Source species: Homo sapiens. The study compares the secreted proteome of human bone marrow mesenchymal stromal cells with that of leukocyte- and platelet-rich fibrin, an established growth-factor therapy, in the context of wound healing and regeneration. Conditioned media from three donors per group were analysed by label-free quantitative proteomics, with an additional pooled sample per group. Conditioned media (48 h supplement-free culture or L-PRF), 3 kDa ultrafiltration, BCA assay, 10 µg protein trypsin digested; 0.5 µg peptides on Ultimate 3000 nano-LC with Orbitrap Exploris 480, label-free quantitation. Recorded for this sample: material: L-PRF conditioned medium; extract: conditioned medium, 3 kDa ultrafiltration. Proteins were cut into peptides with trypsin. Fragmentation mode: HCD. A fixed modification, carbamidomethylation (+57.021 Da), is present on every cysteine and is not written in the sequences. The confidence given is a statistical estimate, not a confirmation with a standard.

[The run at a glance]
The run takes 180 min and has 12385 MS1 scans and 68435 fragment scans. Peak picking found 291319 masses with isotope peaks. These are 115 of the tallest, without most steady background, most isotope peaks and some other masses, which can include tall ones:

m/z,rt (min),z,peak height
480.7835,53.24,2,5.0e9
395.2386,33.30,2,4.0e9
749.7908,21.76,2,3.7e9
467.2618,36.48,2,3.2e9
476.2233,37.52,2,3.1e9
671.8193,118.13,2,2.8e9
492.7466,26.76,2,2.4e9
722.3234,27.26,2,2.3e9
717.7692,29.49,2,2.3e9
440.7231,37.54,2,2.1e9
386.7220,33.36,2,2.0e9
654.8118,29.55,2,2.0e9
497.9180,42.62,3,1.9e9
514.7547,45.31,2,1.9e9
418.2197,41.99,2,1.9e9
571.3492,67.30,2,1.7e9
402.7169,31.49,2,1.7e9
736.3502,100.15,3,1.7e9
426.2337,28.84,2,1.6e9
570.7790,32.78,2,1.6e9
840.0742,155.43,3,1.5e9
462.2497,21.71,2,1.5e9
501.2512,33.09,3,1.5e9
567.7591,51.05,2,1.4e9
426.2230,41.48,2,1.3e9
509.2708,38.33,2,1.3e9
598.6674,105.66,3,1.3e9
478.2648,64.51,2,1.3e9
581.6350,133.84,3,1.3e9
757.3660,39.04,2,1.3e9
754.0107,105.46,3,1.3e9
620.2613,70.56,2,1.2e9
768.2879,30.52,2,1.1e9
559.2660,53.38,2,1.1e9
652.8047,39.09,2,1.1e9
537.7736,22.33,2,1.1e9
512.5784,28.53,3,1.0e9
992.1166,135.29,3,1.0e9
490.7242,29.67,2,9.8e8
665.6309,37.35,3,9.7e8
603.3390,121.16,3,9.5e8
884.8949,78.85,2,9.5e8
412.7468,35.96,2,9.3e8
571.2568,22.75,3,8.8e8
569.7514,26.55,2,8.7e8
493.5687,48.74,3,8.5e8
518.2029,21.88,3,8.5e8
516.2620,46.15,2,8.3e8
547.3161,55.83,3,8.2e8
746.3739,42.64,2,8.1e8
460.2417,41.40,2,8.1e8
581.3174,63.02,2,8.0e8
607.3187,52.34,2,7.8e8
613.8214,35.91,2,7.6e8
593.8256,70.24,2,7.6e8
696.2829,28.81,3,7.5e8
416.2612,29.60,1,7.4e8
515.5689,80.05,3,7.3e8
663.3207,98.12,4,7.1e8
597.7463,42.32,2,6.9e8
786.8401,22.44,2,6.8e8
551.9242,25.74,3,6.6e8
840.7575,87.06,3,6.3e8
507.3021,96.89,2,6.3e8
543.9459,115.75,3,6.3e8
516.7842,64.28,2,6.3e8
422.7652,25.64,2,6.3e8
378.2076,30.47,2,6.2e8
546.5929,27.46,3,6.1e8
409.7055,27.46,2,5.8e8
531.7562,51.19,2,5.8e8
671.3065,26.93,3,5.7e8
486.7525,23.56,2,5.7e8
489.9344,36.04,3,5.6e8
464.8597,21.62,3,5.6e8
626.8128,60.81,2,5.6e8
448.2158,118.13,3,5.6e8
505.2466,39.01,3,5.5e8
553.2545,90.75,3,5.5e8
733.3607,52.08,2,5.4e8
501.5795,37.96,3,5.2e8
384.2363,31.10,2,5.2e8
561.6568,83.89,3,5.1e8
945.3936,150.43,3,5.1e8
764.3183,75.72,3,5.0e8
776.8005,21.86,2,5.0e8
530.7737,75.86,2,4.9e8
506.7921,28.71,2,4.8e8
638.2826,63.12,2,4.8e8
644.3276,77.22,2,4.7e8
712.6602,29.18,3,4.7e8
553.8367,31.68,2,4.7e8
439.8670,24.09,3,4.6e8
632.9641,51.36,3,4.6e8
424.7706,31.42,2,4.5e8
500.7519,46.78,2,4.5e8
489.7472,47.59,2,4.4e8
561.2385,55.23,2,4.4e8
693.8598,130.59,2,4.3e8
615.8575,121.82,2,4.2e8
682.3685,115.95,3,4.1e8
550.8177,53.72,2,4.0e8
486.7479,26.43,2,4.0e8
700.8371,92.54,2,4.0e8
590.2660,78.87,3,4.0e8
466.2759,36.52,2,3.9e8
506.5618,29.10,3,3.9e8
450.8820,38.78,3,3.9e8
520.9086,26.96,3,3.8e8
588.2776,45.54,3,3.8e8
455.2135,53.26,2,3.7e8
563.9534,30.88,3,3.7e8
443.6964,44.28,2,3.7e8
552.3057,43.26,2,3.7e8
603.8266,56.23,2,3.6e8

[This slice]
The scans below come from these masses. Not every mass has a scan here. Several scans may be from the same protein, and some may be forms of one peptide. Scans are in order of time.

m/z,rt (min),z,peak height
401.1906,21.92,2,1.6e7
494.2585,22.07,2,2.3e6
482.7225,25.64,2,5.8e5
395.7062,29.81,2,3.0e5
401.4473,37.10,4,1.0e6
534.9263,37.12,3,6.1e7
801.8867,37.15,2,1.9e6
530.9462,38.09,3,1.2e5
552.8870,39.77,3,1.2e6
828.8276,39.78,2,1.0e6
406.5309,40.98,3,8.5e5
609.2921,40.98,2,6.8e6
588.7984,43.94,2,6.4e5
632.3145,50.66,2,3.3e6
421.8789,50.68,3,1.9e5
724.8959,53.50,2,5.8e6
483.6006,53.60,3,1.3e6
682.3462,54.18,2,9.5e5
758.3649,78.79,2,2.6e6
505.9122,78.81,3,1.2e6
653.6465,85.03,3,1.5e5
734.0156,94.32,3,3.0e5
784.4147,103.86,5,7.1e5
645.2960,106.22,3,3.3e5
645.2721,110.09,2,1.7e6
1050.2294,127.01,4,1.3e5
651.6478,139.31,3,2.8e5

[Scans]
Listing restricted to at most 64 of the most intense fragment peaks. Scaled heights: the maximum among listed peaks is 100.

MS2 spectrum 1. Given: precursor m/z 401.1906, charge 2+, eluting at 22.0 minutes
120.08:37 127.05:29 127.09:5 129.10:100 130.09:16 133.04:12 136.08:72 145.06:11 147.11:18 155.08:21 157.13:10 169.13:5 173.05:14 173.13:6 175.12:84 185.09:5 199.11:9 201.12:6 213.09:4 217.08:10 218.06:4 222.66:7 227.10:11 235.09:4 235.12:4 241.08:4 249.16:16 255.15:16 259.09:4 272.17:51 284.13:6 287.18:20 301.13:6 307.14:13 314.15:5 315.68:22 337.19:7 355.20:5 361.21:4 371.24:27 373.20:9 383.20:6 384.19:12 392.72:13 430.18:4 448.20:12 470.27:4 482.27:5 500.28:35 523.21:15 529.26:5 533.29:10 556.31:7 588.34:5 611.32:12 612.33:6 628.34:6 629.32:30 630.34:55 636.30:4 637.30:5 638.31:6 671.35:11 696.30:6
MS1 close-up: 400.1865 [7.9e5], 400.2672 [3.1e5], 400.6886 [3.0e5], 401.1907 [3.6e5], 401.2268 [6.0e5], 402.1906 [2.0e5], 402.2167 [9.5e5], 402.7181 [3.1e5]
Explained peaks: 175.12 [y1] | 272.17 [y2] | 371.24 [y3] | 500.28 [y4] | 629.32 [y5] | 173.05 [b2] | 255.15 [y2-NH3] | 482.27 [y4-H2O] | 611.32 [y5-H2O] | 145.06 [a2]
ID: GDEEVPR
Match probability: 98%
Source protein: Filamin-A (FLNA, P21333)

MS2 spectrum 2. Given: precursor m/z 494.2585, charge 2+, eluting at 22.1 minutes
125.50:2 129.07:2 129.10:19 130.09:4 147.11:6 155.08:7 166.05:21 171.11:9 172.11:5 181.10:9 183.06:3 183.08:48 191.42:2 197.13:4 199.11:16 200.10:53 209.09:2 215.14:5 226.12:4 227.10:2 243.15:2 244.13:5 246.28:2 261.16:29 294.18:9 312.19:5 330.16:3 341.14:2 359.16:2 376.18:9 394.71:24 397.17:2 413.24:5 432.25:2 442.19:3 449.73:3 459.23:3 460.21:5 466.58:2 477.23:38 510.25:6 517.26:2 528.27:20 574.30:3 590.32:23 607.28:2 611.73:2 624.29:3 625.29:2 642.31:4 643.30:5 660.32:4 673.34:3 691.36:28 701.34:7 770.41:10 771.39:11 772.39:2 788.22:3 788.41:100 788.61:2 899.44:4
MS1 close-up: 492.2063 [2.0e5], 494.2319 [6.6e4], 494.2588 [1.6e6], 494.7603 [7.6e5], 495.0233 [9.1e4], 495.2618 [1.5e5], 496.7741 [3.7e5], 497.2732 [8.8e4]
Explained peaks: 147.11 [y1] | 261.16 [y2] | 376.18 [y3] | 477.23 [y4] | 590.32 [y5] | 691.36 [y6] | 788.41 [y7] | 394.71 [y7^2] | 200.10 [b2] | 129.10 [y1-H2O] | 130.09 [y1-NH3] | 243.15 [y2-H2O] | 244.13 [y2-NH3] | 359.16 [y3-NH3] | 460.21 [y4-NH3] | 770.41 [y7-H2O] | 771.39 [y7-NH3] | 449.73 [y8-H2O^2] | 183.08 [b2-NH3] | 172.11 [a2] | 171.11 [int PT-CO] | 181.10 [int PT-H2O] | 197.13 [int TI-H2O] | 199.11 [int PT] | 215.14 [int TI] | 226.12 [int QP] | 294.18 [int PTI-H2O] | 312.19 [int PTI] | 330.16 [int ITD] | 413.24 [int PTIT] | 528.27 [int PTITD] | 642.31 [int PTITDN]
ID: AQPTITDNK
Match probability: 99%
Source protein: Filamin-A (FLNA, P21333)

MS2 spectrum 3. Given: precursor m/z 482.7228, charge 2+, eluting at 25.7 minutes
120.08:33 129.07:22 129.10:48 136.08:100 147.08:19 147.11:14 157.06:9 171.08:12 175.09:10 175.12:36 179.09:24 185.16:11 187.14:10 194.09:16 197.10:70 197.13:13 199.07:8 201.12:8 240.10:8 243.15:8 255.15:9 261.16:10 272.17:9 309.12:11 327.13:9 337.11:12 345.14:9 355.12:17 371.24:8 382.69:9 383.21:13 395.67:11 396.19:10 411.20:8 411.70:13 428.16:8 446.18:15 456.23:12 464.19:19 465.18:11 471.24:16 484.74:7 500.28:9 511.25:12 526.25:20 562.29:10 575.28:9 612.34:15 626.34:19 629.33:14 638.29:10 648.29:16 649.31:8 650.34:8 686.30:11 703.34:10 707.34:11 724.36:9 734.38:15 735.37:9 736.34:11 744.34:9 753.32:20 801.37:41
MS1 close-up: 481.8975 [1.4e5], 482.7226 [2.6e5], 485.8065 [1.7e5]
Compared with scan 1, this peptide measures about 163.06 Da heavier. Shared peaks include scan 1's y1, y2, y3, y4 and y5.
Explained peaks: 175.12 [y1] | 272.17 [y2] | 371.24 [y3] | 500.28 [y4] | 629.33 [y5] | 744.34 [y6] | 801.37 [y7] | 255.15 [y2-NH3] | 136.08 [immonium Y]
ID: YGDEEVPR
Match probability: 99%
Source protein: Filamin-A (FLNA, P21333)

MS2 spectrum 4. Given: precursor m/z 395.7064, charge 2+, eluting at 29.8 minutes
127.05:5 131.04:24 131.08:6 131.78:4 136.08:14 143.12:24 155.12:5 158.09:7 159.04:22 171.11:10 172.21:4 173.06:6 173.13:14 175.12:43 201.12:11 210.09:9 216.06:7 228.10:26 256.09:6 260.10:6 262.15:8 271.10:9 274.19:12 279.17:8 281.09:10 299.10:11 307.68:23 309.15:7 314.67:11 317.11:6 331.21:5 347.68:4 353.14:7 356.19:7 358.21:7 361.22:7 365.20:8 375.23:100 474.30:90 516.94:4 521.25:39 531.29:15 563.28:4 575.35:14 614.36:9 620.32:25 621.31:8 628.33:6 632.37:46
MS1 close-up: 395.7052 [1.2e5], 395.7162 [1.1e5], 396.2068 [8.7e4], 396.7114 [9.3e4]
Explained peaks: 175.12 [y1] | 274.19 [y2] | 375.23 [y3] | 474.30 [y4] | 575.35 [y5] | 632.37 [y6] | 159.04 [b1] | 216.06 [b2] | 317.11 [b3] | 158.09 [y1-NH3] | 358.21 [y3-NH3] | 279.17 [y5-H2O^2] | 614.36 [y6-H2O] | 307.68 [y6-H2O^2] | 299.10 [b3-H2O] | 131.04 [a1] | 173.13 [int TV-CO] | 201.12 [int TV]
ID: [+43.0058]-DGTVTVR
Match probability: 90%
Source protein: Filamin-A (FLNA, P21333) (or a close relative)

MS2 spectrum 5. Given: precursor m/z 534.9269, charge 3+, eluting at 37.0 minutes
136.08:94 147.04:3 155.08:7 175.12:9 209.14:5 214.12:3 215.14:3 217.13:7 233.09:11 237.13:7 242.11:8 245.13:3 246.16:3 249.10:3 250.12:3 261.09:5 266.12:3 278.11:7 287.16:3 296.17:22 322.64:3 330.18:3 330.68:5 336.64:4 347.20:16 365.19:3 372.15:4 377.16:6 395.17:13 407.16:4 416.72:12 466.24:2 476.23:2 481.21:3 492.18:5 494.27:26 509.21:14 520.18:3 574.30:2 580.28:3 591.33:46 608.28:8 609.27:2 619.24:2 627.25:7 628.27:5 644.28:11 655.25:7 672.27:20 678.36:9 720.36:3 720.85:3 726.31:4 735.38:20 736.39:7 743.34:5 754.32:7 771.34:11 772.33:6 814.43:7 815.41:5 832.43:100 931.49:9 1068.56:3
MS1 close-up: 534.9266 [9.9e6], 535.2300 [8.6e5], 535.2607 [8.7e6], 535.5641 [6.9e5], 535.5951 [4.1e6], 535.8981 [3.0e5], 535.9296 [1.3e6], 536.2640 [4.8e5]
Explained peaks: 175.12 [y1] | 246.16 [y2] | 347.20 [y3] | 494.27 [y4] | 591.33 [y5] | 296.17 [y5^2] | 678.36 [y6] | 735.38 [y7] | 832.43 [y8] | 416.72 [y8^2] | 931.49 [y9] | 1068.56 [y10] | 720.36 [y13^2] | 278.11 [b2] | 407.16 [b3] | 672.27 [b5] | 336.64 [b5^2] | 771.34 [b6] | 330.18 [y3-NH3] | 574.30 [y5-NH3] | 287.16 [y5-H2O^2] | 330.68 [y6-H2O^2] | 814.43 [y8-H2O] | 815.41 [y8-NH3] | 261.09 [b2-NH3] | 655.25 [b5-NH3] | 754.32 [b6-NH3] | 250.12 [a2] | 644.28 [a5] | 743.34 [a6] | 155.08 [int PG] | 209.14 [int HV-CO] | 217.13 [int PF-CO] | 237.13 [int HV] | 242.11 [int PGS] | 245.13 [int PF] | 266.12 [int QH] | 365.19 [int QHV] | 377.16 [int EQH-H2O] | 395.17 [int EQH] | 509.21 [int NEQH] | 136.08 [immonium Y]
ID: YNEQHVPGSPFTAR
Match probability: 99%
Source protein: Filamin-A (FLNA, P21333)

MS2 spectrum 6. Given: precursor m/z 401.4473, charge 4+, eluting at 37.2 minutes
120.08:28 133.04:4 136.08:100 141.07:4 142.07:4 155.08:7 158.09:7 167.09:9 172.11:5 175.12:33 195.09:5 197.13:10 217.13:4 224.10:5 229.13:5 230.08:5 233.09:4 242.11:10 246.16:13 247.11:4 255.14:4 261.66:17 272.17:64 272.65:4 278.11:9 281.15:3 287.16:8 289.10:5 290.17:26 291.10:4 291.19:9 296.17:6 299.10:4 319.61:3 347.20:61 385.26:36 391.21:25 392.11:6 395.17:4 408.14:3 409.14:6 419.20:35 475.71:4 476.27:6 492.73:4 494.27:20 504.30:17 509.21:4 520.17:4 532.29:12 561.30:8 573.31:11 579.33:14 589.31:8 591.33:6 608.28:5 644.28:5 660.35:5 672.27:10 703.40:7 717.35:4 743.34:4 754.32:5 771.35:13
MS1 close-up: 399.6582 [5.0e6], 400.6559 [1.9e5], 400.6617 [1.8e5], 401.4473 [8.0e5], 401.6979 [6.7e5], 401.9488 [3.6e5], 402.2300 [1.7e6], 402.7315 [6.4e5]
The same neutral mass as scan 5, at another charge and at about the same time. The peaks in common include scan 5's b5, b6, y1, y2, y3, y4, y5 and y5^2.
Explained peaks: 175.12 [y1] | 246.16 [y2] | 347.20 [y3] | 494.27 [y4] | 591.33 [y5] | 296.17 [y5^2] | 278.11 [b2] | 672.27 [b5] | 771.35 [b6] | 158.09 [y1-NH3] | 229.13 [y2-NH3] | 476.27 [y4-H2O] | 573.31 [y5-H2O] | 287.16 [y5-H2O^2] | 660.35 [y6-H2O] | 754.32 [b6-NH3] | 644.28 [a5] | 155.08 [int PG] | 197.13 [int VP] | 224.10 [int PGS-H2O] | 242.11 [int PGS] | 391.21 [int HVPG] | 120.08 [immonium F] | 136.08 [immonium Y]
ID: YNEQHVPGSPFTAR
Match probability: 99%
Source protein: Filamin-A (FLNA, P21333)

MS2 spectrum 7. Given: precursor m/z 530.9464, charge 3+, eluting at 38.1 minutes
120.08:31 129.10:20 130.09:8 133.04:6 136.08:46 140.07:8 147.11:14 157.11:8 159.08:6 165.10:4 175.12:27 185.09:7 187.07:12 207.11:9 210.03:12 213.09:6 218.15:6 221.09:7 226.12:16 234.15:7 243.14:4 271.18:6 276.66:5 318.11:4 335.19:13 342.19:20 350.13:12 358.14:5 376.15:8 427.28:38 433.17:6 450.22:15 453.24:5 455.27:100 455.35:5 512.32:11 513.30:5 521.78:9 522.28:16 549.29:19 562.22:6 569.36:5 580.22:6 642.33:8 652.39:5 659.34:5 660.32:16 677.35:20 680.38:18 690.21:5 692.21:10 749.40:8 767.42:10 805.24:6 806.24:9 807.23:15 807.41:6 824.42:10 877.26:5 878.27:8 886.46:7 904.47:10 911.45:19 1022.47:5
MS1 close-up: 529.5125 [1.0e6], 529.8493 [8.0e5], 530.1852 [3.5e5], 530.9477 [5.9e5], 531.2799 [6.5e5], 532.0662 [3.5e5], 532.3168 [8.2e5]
Explained peaks: 147.11 [y1] | 234.15 [y2] | 335.19 [y3] | 450.22 [y4] | 549.29 [y5] | 677.35 [y6] | 824.42 [y7] | 911.45 [y8] | 342.19 [b3] | 455.27 [b4] | 276.66 [b5^2] | 680.38 [b6] | 767.42 [b7] | 521.78 [b9^2] | 129.10 [y1-H2O] | 130.09 [y1-NH3] | 659.34 [y6-H2O] | 660.32 [y6-NH3] | 1022.47 [y9-NH3] | 749.40 [b7-H2O] | 427.28 [a4] | 652.39 [a6] | 226.12 [int PQ] | 120.08 [immonium F]
ID: RANLPQSFQVDTSK
Match probability: 99%
Source protein: Filamin-A (FLNA, P21333)

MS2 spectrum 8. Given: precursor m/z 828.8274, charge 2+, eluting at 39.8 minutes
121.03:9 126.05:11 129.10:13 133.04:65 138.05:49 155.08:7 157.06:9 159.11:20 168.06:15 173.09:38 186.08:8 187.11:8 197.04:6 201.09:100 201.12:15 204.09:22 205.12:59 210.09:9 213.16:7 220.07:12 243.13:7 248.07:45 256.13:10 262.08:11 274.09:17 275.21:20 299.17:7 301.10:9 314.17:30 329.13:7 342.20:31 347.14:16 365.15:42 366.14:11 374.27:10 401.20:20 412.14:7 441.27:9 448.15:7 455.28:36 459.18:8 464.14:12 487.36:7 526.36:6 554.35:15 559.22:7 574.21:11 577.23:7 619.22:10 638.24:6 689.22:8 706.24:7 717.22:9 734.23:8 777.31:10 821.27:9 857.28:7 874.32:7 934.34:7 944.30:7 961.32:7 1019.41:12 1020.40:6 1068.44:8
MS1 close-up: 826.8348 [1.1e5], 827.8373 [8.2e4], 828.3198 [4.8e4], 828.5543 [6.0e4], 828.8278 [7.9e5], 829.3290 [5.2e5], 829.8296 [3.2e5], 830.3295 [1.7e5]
Explained peaks: 205.12 [y2] | 365.15 [y3] | 201.09 [b2] | 314.17 [b3] | 401.20 [b4] | 777.31 [b7] | 1019.41 [b9] | 187.11 [y2-H2O] | 347.14 [y3-H2O] | 874.32 [b8-NH3] | 173.09 [a2] | 459.18 [int TDNQ] | 464.14 [int SCTD] | 133.04 [immonium C(cam)]
ID: AEISCTDNQDGTCSV
Match probability: 99%
Source protein: Filamin-A (FLNA, P21333)

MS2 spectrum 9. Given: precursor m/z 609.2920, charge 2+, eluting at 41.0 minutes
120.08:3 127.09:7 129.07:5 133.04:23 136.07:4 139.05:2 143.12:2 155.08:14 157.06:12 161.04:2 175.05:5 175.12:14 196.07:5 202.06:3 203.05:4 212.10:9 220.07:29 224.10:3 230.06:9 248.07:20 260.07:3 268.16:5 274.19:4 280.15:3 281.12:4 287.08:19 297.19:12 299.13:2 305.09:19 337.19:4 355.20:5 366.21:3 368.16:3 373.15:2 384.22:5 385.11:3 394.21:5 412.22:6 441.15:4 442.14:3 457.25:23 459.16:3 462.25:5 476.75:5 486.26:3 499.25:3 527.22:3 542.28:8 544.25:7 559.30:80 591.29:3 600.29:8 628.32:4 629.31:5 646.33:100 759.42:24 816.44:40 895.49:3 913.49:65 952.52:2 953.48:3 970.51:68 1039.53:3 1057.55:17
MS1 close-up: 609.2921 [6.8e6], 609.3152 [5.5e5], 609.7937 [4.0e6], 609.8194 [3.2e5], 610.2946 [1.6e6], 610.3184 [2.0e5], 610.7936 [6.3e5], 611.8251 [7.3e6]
Explained peaks: 175.12 [y1] | 274.19 [y2] | 462.25 [y4] | 559.30 [y5] | 646.33 [y6] | 759.42 [y7] | 816.44 [y8] | 913.49 [y9] | 457.25 [y9^2] | 970.51 [y10] | 1057.55 [y11] | 248.07 [b2] | 305.09 [b3] | 459.16 [b5] | 542.28 [y5-NH3] | 628.32 [y6-H2O] | 629.31 [y6-NH3] | 953.48 [y10-NH3] | 476.75 [y10-H2O^2] | 1039.53 [y11-H2O] | 230.06 [b2-H2O] | 287.08 [b3-H2O] | 441.15 [b5-H2O] | 133.04 [a1] | 220.07 [a2] | 600.29 [p-H2O^2] | 127.09 [int GP-CO] | 155.08 [int GP] | 212.10 [int GPG] | 268.16 [int PGL] | 299.13 [int SGPG] | 355.20 [int PGLS] | 373.15 [int SPGM]
ID: CSGPGLSPGMVR
Match probability: 99%
Source protein: Filamin-A (FLNA, P21333)

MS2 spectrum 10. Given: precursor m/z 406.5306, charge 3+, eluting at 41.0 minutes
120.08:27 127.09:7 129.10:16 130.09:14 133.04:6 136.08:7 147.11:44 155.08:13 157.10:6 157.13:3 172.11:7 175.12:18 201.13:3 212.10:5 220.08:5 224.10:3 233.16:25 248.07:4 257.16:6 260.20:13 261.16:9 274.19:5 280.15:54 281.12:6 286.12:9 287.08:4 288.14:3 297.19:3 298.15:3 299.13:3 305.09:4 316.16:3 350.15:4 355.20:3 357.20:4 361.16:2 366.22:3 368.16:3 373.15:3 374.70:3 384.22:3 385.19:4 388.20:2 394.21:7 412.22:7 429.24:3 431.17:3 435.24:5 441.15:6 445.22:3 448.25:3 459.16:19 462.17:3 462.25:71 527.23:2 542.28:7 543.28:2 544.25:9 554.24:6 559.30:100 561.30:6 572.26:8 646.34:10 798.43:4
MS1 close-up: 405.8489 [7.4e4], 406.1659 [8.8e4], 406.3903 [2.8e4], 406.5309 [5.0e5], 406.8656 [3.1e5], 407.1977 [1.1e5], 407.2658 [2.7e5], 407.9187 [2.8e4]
Same neutral mass as scan 9, at another charge and at about the same time. Shared peaks include scan 9's b2, b3, b5, y1, y2, y4, y5 and y6.
Explained peaks: 175.12 [y1] | 274.19 [y2] | 462.25 [y4] | 559.30 [y5] | 280.15 [y5^2] | 646.34 [y6] | 248.07 [b2] | 305.09 [b3] | 459.16 [b5] | 572.26 [b6] | 257.16 [y2-NH3] | 388.20 [y3-NH3] | 445.22 [y4-NH3] | 542.28 [y5-NH3] | 798.43 [y8-H2O] | 448.25 [y9-H2O^2] | 287.08 [b3-H2O] | 441.15 [b5-H2O] | 554.24 [b6-H2O] | 133.04 [a1] | 220.08 [a2] | 431.17 [a5] | 544.25 [a6] | 127.09 [int GP-CO] | 155.08 [int GP] | 201.13 [int LS] | 212.10 [int GPG] | 286.12 [int PGM] | 288.14 [int GMV] | 299.13 [int SGPG] | 355.20 [int PGLS] | 373.15 [int SPGM]
ID: CSGPGLSPGMVR
Match probability: 99%
Source protein: Filamin-A (FLNA, P21333)

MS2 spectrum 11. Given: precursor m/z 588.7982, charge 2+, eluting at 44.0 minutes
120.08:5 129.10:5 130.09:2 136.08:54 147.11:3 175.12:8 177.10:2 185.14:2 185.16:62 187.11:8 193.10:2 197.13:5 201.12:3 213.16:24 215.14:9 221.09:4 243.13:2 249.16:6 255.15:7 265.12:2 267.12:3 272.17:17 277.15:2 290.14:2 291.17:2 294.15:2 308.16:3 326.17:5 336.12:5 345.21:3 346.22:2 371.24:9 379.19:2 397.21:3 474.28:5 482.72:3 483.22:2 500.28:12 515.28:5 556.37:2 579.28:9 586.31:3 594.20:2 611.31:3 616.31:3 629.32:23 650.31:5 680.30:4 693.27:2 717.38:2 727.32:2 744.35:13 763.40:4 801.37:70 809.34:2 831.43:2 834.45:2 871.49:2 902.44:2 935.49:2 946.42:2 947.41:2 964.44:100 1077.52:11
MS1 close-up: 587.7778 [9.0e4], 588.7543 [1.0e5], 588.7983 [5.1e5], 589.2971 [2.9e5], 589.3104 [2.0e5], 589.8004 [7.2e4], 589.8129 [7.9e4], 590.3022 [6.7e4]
Against scan 3, the neutral mass is about 212.15 Da heavier. The peaks in common include scan 3's y1, y2, y3, y4, y5, y6 and y7.
Explained peaks: 175.12 [y1] | 272.17 [y2] | 371.24 [y3] | 500.28 [y4] | 629.32 [y5] | 744.35 [y6] | 801.37 [y7] | 964.44 [y8] | 482.72 [y8^2] | 1077.52 [y9] | 213.16 [b2] | 255.15 [y2-NH3] | 611.31 [y5-H2O] | 727.32 [y6-NH3] | 946.42 [y8-H2O] | 947.41 [y8-NH3] | 185.16 [a2] | 193.10 [int YG-CO] | 197.13 [int VP] | 221.09 [int YG] | 249.16 [int LY-CO] | 277.15 [int LY] | 308.16 [int EVP-H2O] | 326.17 [int EVP] | 336.12 [int YGD] | 136.08 [immonium Y]
ID: VLYGDEEVPR
Match probability: 99%
Source protein: Filamin-A (FLNA, P21333)

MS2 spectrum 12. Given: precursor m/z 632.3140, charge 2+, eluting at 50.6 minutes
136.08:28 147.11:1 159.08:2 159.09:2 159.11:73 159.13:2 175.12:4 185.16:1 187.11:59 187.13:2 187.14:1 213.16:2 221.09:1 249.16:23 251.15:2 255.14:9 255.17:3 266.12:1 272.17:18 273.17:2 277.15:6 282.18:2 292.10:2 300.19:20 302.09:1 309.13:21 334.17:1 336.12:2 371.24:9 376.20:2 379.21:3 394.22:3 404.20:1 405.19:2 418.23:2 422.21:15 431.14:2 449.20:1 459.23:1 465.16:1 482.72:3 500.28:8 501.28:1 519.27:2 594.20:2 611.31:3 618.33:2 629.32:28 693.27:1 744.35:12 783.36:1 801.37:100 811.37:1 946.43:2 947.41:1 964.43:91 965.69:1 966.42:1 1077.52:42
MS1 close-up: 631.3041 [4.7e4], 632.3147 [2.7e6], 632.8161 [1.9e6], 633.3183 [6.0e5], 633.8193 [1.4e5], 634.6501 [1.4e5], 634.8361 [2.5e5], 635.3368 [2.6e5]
Against scan 11, the neutral mass is about 87.03 Da heavier. Recurring here: scan 11's y3, y4, y5, y6, y7, y8, y8^2 and y9. Shifted by that mass: scan 11's b2 to 300.19 (b3 here).
Explained peaks: 175.12 [y1] | 272.17 [y2] | 371.24 [y3] | 500.28 [y4] | 629.32 [y5] | 744.35 [y6] | 801.37 [y7] | 964.43 [y8] | 482.72 [y8^2] | 1077.52 [y9] | 187.11 [b2] | 300.19 [b3] | 255.14 [y2-NH3] | 611.31 [y5-H2O] | 783.36 [y7-H2O] | 946.43 [y8-H2O] | 947.41 [y8-NH3] | 282.18 [b3-H2O] | 159.11 [a2] | 185.16 [int VL-CO] | 213.16 [int VL] | 221.09 [int YG] | 249.16 [int LY-CO] | 277.15 [int LY] | 334.17 [int LYG] | 336.12 [int YGD] | 431.14 [int GDEE] | 449.20 [int LYGD] | 465.16 [int YGDE] | 136.08 [immonium Y]
ID: SVLYGDEEVPR
Match probability: 99%
Source protein: Filamin-A (FLNA, P21333)

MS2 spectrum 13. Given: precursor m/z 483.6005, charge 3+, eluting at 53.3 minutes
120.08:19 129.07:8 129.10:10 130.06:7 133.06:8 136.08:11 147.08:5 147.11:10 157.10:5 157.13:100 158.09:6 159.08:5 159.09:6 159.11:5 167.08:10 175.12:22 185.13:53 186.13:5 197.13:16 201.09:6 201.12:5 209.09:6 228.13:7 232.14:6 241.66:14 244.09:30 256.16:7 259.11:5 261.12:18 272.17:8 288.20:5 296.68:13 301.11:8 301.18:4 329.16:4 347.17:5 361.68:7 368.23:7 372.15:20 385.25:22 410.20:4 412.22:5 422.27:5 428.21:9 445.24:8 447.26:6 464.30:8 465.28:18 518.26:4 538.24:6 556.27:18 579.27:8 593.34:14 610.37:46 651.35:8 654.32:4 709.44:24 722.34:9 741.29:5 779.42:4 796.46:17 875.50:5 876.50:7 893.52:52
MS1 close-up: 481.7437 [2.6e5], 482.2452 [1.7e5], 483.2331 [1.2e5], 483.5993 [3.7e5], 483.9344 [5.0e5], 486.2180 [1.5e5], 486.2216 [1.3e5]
Explained peaks: 175.12 [y1] | 288.20 [y2] | 385.25 [y3] | 241.66 [y4^2] | 610.37 [y5] | 709.44 [y6] | 796.46 [y7] | 893.52 [y8] | 447.26 [y8^2] | 185.13 [b2] | 256.16 [b3] | 428.21 [b5] | 556.27 [b6] | 158.09 [y1-NH3] | 368.23 [y3-NH3] | 464.30 [y4-H2O] | 465.28 [y4-NH3] | 593.34 [y5-NH3] | 410.20 [b5-H2O] | 722.34 [b8-H2O] | 157.13 [a2] | 129.07 [int AG] | 228.13 [int VQ] | 244.09 [int DQ] | 301.11 [int GDQ] | 372.15 [int AGDQ] | 412.22 [int QPSV]
ID: ALAGDQPSVQPPLR
Match probability: 99%
Source protein: Filamin-A (FLNA, P21333)

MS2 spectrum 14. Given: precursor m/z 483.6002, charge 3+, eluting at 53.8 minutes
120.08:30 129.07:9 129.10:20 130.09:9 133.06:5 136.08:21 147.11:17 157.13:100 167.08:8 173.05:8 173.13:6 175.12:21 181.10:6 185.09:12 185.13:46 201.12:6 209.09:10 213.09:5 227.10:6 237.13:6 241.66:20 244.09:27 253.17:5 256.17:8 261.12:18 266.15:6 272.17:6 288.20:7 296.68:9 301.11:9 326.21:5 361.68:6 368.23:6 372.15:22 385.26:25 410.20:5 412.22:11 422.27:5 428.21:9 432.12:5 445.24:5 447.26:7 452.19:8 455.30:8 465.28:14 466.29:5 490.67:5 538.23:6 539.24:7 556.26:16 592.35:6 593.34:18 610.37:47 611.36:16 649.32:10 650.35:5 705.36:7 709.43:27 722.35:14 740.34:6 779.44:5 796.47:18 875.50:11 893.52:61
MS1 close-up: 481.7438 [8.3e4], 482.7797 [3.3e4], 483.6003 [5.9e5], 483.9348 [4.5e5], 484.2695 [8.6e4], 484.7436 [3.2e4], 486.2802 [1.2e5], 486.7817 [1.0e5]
Same precursor as scan 13. The peaks in common include scan 13's y2, y3, y4^2, y5, y6, y7, y8 and y8^2.
Explained peaks: 175.12 [y1] | 288.20 [y2] | 385.26 [y3] | 241.66 [y4^2] | 610.37 [y5] | 709.43 [y6] | 796.47 [y7] | 893.52 [y8] | 447.26 [y8^2] | 185.13 [b2] | 256.17 [b3] | 428.21 [b5] | 556.26 [b6] | 368.23 [y3-NH3] | 465.28 [y4-NH3] | 593.34 [y5-NH3] | 779.44 [y7-NH3] | 875.50 [y8-H2O] | 410.20 [b5-H2O] | 539.24 [b6-NH3] | 722.35 [b8-H2O] | 157.13 [a2] | 129.07 [int AG] | 167.08 [int PS-H2O] | 173.05 [int GD] | 185.09 [int PS] | 244.09 [int DQ] | 301.11 [int GDQ] | 372.15 [int AGDQ] | 412.22 [int QPSV]
ID: ALAGDQPSVQPPLR
Match probability: 99%
Source protein: Filamin-A (FLNA, P21333)

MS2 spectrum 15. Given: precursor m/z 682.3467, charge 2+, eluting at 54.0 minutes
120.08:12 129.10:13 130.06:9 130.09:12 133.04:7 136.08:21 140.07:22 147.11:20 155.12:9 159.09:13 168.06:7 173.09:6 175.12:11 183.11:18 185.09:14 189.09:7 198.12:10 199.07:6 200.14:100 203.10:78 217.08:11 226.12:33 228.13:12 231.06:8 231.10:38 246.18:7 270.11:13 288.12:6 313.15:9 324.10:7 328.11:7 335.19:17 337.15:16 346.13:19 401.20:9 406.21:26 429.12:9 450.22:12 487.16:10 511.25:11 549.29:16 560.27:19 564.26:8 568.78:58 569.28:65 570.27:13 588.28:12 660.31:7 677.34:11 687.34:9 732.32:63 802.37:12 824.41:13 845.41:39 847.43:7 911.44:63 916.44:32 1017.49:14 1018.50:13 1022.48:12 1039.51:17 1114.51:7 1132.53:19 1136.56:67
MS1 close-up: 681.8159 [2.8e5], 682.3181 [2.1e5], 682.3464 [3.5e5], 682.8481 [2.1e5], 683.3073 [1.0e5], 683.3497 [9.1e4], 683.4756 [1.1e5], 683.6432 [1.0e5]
Against scan 7, the neutral mass is about 227.14 Da lighter. Recurring here: scan 7's y1, y3, y4, y5, y6, y7 and y8. Shifted by that mass: scan 7's b4 to 228.13 (b2 here).
Explained peaks: 147.11 [y1] | 335.19 [y3] | 450.22 [y4] | 549.29 [y5] | 677.34 [y6] | 824.41 [y7] | 911.44 [y8] | 1039.51 [y9] | 1136.56 [y10] | 568.78 [y10^2] | 228.13 [b2] | 687.34 [b6] | 129.10 [y1-H2O] | 130.09 [y1-NH3] | 660.31 [y6-NH3] | 1022.48 [y9-NH3] | 511.25 [y9-H2O^2] | 560.27 [y10-NH3^2] | 200.14 [a2] | 313.15 [int PQS] | 588.28 [int PQSFQ] | 120.08 [immonium F] | 569.28 [y10^2+i]
ID: NLPQSFQVDTSK
Match probability: 99%
Source protein: Filamin-A (FLNA, P21333)

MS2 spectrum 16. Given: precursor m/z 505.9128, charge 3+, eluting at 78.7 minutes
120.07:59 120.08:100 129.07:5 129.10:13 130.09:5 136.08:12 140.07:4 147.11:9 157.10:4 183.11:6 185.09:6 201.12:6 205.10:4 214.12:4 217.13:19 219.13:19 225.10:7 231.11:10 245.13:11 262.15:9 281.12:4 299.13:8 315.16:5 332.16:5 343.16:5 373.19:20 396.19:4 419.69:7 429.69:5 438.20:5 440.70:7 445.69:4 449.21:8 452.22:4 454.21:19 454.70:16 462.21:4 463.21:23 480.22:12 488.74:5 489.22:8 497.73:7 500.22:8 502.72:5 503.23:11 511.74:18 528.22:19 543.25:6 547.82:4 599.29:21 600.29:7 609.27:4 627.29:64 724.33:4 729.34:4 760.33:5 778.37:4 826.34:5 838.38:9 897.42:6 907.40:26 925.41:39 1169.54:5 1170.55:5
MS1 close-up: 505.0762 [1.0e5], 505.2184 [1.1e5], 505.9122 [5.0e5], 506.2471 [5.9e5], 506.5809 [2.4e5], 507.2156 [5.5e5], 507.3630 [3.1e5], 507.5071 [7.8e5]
Explained peaks: 120.07 [y1] | 219.13 [y2] | 205.10 [b2] | 528.22 [b5] | 627.29 [b6] | 724.33 [b7] | 838.38 [b8] | 419.69 [b8^2] | 925.41 [b9] | 463.21 [b9^2] | 511.74 [b10^2] | 1169.54 [b11] | 201.12 [y2-H2O] | 609.27 [b6-H2O] | 907.40 [b9-H2O] | 454.21 [b9-H2O^2] | 503.23 [b10-NH3^2] | 500.22 [a5] | 599.29 [a6] | 897.42 [a9] | 157.10 [int SP-CO] | 185.09 [int SP] | 217.13 [int PF-CO] | 245.13 [int PF] | 281.12 [int PNS-H2O] | 299.13 [int PNS] | 332.16 [int SPF] | 373.19 [int PFQ] | 396.19 [int PNSP] | 120.08 [immonium F] | 1170.55 [b11+i]
ID: FGGEHVPNSPFQVT
Match probability: 99%
Source protein: Filamin-A (FLNA, P21333)

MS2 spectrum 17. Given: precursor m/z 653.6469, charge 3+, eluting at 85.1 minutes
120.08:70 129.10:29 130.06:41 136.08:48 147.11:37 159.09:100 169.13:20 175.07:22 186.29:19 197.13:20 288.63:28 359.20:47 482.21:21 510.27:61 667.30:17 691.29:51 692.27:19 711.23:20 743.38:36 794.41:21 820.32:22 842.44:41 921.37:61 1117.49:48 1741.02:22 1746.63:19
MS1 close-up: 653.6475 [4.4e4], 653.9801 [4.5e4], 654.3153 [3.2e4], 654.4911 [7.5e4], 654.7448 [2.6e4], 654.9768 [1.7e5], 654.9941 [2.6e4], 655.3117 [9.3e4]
Explained peaks: 359.20 [y3] | 691.29 [y6] | 820.32 [y7] | 921.37 [y8] | 1117.49 [y10] | 197.13 [b2] | 743.38 [b7] | 842.44 [b8] | 169.13 [a2] | 120.08 [immonium F]
ID: VPSSPFQVPVTEGCDPSR
Match probability: 90%
Source protein: Filamin-A (FLNA, P21333)

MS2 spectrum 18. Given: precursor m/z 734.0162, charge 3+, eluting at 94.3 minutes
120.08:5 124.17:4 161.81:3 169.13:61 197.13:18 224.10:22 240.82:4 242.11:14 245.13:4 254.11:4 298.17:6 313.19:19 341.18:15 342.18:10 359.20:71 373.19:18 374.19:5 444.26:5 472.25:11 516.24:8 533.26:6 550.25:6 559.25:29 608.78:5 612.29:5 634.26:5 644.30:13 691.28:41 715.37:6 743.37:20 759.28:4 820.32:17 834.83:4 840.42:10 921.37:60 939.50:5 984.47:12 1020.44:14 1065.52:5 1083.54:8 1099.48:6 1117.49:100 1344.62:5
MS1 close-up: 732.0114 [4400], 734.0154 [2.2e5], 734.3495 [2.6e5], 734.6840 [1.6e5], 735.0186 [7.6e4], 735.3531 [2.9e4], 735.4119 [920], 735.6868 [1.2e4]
Against scan 17, this peptide measures about 241.11 Da heavier. Shared peaks include scan 17's y3, y6, y7, y8 and y10. Shifted by that mass: scan 17's b7 to 984.47 (b10 here), b8 to 1083.54 (b11 here).
Explained peaks: 359.20 [y3] | 634.26 [y5] | 691.28 [y6] | 820.32 [y7] | 921.37 [y8] | 1020.44 [y9] | 1117.49 [y10] | 559.25 [y10^2] | 608.78 [y11^2] | 1344.62 [y12] | 242.11 [b3] | 341.18 [b4] | 612.29 [b7] | 984.47 [b10] | 1083.54 [b11] | 245.13 [y2-NH3] | 342.18 [y3-NH3] | 1099.48 [y10-H2O] | 550.25 [y10-H2O^2] | 224.10 [b3-H2O] | 1065.52 [b11-H2O] | 313.19 [a4] | 169.13 [int PV-CO] | 197.13 [int PV] | 298.17 [int PVT] | 472.25 [int PFQV] | 516.24 [int PSSPF] | 644.30 [int PSSPFQ] | 120.08 [immonium F]
ID: GSPVPSSPFQVPVTEGCDPSR
Match probability: 99%
Source protein: Filamin-A (FLNA, P21333)

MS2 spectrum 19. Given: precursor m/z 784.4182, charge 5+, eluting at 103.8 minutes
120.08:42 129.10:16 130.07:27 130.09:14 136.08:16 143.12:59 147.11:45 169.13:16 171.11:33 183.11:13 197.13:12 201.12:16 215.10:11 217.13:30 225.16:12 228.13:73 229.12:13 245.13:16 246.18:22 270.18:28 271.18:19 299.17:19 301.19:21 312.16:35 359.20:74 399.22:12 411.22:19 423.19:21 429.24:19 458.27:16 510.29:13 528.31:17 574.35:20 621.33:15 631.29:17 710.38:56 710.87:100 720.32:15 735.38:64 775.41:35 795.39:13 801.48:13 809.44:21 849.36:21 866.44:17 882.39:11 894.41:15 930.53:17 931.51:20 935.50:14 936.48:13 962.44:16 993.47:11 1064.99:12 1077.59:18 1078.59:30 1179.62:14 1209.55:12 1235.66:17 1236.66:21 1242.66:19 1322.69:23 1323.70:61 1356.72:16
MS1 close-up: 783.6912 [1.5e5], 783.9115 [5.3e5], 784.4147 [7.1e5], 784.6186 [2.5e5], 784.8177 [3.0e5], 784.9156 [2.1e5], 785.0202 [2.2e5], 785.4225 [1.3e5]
Explained peaks: 359.20 [y3] | 458.27 [y4] | 621.33 [y5] | 735.38 [y6] | 935.50 [y8] | 228.13 [b3] | 299.17 [b4] | 245.13 [y2-NH3] | 271.18 [a4] | 136.08 [immonium Y]
ID: AGVAPLQVKVQGPKGLVEPVDVVDN[+0.9840]ADGTQTVNYVPSR
Match probability: 35%
Also possible: AGVAPLQVKVQGPKGLVEPVDVVDNADGTQ[+0.9840]TVNYVPSR, 10%; AGVAPLQ[+0.9840]VKVQGPKGLVEPVDVVDNADGTQTVNYVPSR, 10%; AGVAPLQVKVQ[+0.9840]GPKGLVEPVDVVDNADGTQTVNYVPSR, 5%
Source protein: Filamin-A (FLNA, P21333), if the peptide is right

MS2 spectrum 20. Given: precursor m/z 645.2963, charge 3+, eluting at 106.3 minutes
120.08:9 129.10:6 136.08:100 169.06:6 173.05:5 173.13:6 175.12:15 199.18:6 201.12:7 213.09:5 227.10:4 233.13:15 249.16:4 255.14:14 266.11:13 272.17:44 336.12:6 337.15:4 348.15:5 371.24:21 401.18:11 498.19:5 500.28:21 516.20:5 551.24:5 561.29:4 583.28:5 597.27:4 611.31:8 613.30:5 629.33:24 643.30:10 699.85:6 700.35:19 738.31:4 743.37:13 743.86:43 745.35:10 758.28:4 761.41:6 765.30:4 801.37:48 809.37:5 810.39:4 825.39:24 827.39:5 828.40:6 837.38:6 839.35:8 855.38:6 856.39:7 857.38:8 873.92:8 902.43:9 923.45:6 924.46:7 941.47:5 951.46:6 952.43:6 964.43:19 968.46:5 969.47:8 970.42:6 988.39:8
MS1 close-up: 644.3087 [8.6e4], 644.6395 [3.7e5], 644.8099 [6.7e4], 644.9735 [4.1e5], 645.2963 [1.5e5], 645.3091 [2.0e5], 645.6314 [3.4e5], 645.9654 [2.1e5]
Explained peaks: 175.12 [y1] | 272.17 [y2] | 371.24 [y3] | 500.28 [y4] | 629.33 [y5] | 988.39 [y8] | 551.24 [y9^2] | 583.28 [y15^3] | 255.14 [y2-NH3] | 169.06 [b2-H2O] | 266.11 [b3-H2O] | 348.15 [int PYS] | 136.08 [immonium Y]
ID: EGPYSISVLYGDEEVPR, carrying an aluminium ion in place of three protons (+23.958 Da) at an undetermined site
Match probability: 40%
Source protein: Filamin-A (FLNA, P21333), if the peptide is right

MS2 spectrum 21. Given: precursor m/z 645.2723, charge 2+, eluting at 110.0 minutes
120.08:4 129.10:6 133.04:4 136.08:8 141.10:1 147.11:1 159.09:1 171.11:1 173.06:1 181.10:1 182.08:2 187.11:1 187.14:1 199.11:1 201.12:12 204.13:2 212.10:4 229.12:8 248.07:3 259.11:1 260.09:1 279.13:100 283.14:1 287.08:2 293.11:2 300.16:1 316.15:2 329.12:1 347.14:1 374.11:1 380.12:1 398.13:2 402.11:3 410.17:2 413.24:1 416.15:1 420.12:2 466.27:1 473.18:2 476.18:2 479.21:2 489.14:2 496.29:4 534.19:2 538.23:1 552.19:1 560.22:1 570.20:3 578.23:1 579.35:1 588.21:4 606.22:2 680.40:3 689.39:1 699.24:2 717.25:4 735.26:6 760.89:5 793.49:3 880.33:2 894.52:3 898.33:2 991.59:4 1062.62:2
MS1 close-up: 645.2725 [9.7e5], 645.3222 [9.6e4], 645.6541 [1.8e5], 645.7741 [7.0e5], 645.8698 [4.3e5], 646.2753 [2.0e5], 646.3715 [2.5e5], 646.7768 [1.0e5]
Explained peaks: 182.08 [y1] | 279.13 [y2] | 173.06 [b2] | 260.09 [b3] | 420.12 [b4] | 606.22 [b6] | 735.26 [b7] | 898.33 [b8] | 402.11 [b4-H2O] | 489.14 [b5-H2O] | 588.21 [b6-H2O] | 717.25 [b7-H2O] | 880.33 [b8-H2O] | 578.23 [a6] | 187.11 [int SV] | 201.12 [int VE-CO] | 229.12 [int VE] | 248.07 [int SC] | 293.11 [int EY] | 316.15 [int SVE] | 329.12 [int CSV-H2O] | 347.14 [int CSV] | 476.18 [int CSVE] | 479.21 [int SVEY] | 133.04 [immonium C(cam)] | 136.08 [immonium Y]
ID: DGSCSVEYIPY
Match probability: 99%
Source protein: Filamin-A (FLNA, P21333)

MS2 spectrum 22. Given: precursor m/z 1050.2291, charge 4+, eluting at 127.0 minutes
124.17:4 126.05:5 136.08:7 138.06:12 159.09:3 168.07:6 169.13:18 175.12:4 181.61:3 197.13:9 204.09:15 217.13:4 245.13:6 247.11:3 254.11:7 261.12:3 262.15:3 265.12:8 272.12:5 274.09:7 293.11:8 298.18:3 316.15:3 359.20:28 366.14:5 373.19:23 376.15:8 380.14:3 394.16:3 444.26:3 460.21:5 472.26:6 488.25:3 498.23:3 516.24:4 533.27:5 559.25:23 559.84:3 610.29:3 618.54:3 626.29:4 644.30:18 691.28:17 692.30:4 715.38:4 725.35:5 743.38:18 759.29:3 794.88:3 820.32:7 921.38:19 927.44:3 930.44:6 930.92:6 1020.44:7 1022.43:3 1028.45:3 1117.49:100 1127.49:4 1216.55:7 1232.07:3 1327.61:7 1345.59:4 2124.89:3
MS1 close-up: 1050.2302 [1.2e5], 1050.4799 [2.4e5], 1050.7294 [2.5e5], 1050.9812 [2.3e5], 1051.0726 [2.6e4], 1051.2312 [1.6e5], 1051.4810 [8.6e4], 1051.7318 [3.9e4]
Compared with scan 18, this peptide measures about 1997.86 Da heavier. Shared peaks include that scan's y3, y6, y7, y8, y9, y10 and y10^2.
Explained peaks: 175.12 [y1] | 262.15 [y2] | 359.20 [y3] | 691.28 [y6] | 820.32 [y7] | 921.38 [y8] | 1020.44 [y9] | 1117.49 [y10] | 559.25 [y10^2] | 1216.55 [y11] | 794.88 [y14^2] | 930.44 [y17^2] | 293.11 [b2] | 394.16 [b3] | 1028.45 [b18^2] | 245.13 [y2-NH3] | 1327.61 [y12-NH3] | 376.15 [b3-H2O] | 2124.89 [b19-H2O] | 265.12 [a2] | 169.13 [int PV-CO] | 197.13 [int PV] | 254.11 [int PSS-H2O] | 261.12 [int PY] | 272.12 [int PSS] | 298.18 [int PVT] | 316.15 [int DVT] | 373.19 [int PFQ] | 380.14 [int TYD] | 472.26 [int PFQV] | 516.24 [int PSSPF] | 644.30 [int PSSPFQ] | 136.08 [immonium Y]
ID: EYTPYEEGLHSVDVTYDGSPVPSSPFQVPVTEGCDPSR
Match probability: 90%
Source protein: Filamin-A (FLNA, P21333)

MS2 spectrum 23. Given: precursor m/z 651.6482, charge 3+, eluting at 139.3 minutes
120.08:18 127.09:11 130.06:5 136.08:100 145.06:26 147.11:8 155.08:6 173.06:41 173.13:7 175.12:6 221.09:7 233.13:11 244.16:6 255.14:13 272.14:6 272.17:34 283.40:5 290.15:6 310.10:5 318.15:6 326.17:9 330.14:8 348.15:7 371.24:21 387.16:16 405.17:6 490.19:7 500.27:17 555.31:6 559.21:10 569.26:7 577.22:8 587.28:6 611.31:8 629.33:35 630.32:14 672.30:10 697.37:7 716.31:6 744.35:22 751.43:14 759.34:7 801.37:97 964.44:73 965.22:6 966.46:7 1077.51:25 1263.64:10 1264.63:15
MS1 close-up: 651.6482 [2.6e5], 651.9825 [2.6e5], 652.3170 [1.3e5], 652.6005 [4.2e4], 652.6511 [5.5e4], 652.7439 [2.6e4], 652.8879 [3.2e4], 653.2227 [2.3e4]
Against scan 12, this peptide measures about 689.31 Da heavier. The peaks in common include scan 12's y1, y2, y3, y5, y6, y7, y8 and y9.
Explained peaks: 175.12 [y1] | 272.17 [y2] | 371.24 [y3] | 629.33 [y5] | 744.35 [y6] | 801.37 [y7] | 964.44 [y8] | 1077.51 [y9] | 173.06 [b1] | 490.19 [b4] | 577.22 [b5] | 255.14 [y2-NH3] | 611.31 [y5-H2O] | 559.21 [b5-H2O] | 672.30 [b6-H2O] | 145.06 [a1] | 127.09 [int GP-CO] | 155.08 [int GP] | 221.09 [int YG] | 330.14 [int PYS-H2O] | 348.15 [int PYS] | 405.17 [int GPYS] | 136.08 [immonium Y]
ID: [+43.0058]-EGPYSISVLYGDEEVPR
Match probability: 90%
Source protein: Filamin-A (FLNA, P21333)

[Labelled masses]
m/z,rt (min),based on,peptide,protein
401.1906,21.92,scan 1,GDEEVPR,FLNA
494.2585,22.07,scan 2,AQPTITDNK,FLNA
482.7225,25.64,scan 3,YGDEEVPR,FLNA
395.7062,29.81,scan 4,[+43.0058]-DGTVTVR,FLNA (or a close relative)
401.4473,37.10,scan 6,YNEQHVPGSPFTAR,FLNA
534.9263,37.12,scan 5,YNEQHVPGSPFTAR,FLNA
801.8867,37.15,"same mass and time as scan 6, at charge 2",YNEQHVPGSPFTAR,FLNA
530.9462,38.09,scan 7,RANLPQSFQVDTSK,FLNA
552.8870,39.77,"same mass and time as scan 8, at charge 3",AEISCTDNQDGTCSV,FLNA
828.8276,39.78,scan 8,AEISCTDNQDGTCSV,FLNA
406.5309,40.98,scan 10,CSGPGLSPGMVR,FLNA
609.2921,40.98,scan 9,CSGPGLSPGMVR,FLNA
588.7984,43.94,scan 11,VLYGDEEVPR,FLNA
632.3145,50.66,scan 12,SVLYGDEEVPR,FLNA
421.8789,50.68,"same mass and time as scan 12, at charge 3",SVLYGDEEVPR,FLNA
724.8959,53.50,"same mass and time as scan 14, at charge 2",ALAGDQPSVQPPLR,FLNA
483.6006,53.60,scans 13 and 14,ALAGDQPSVQPPLR,FLNA
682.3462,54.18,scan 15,NLPQSFQVDTSK,FLNA
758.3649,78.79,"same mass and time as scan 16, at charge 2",FGGEHVPNSPFQVT,FLNA
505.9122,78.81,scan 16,FGGEHVPNSPFQVT,FLNA
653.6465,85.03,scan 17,VPSSPFQVPVTEGCDPSR,FLNA
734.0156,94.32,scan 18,GSPVPSSPFQVPVTEGCDPSR,FLNA
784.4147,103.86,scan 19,AGVAPLQVKVQGPKGLVEPVDVVDN[+0.9840]ADGTQTVNYVPSR (only a guess),"FLNA, if the peptide is right"
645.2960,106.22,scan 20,EGPYSISVLYGDEEVPR with an aluminium ion in place of three protons (+23.958 Da); the site is not settled (only a guess),"FLNA, if the peptide is right"
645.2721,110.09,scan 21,DGSCSVEYIPY,FLNA
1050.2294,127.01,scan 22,EYTPYEEGLHSVDVTYDGSPVPSSPFQVPVTEGCDPSR,FLNA
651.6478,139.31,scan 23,[+43.0058]-EGPYSISVLYGDEEVPR,FLNA

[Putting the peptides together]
- Scans 1, 2, 3, 4, 5, 6, 7, 8, 9, 10, 11, 12, 13, 14, 15, 16, 17, 18, 21, 22 and 23: 18 peptides of Filamin-A (FLNA, P21333). These scans cover residues 1320-1357, 1407-1417, 1453-1477, 1516-1532, 1726-1753, 1816-1831, 1908-1922 and 1938-1951 of its 2647 residues. 1 of the peptides could also come from a close relative. Scans 19 and 20 may belong here too.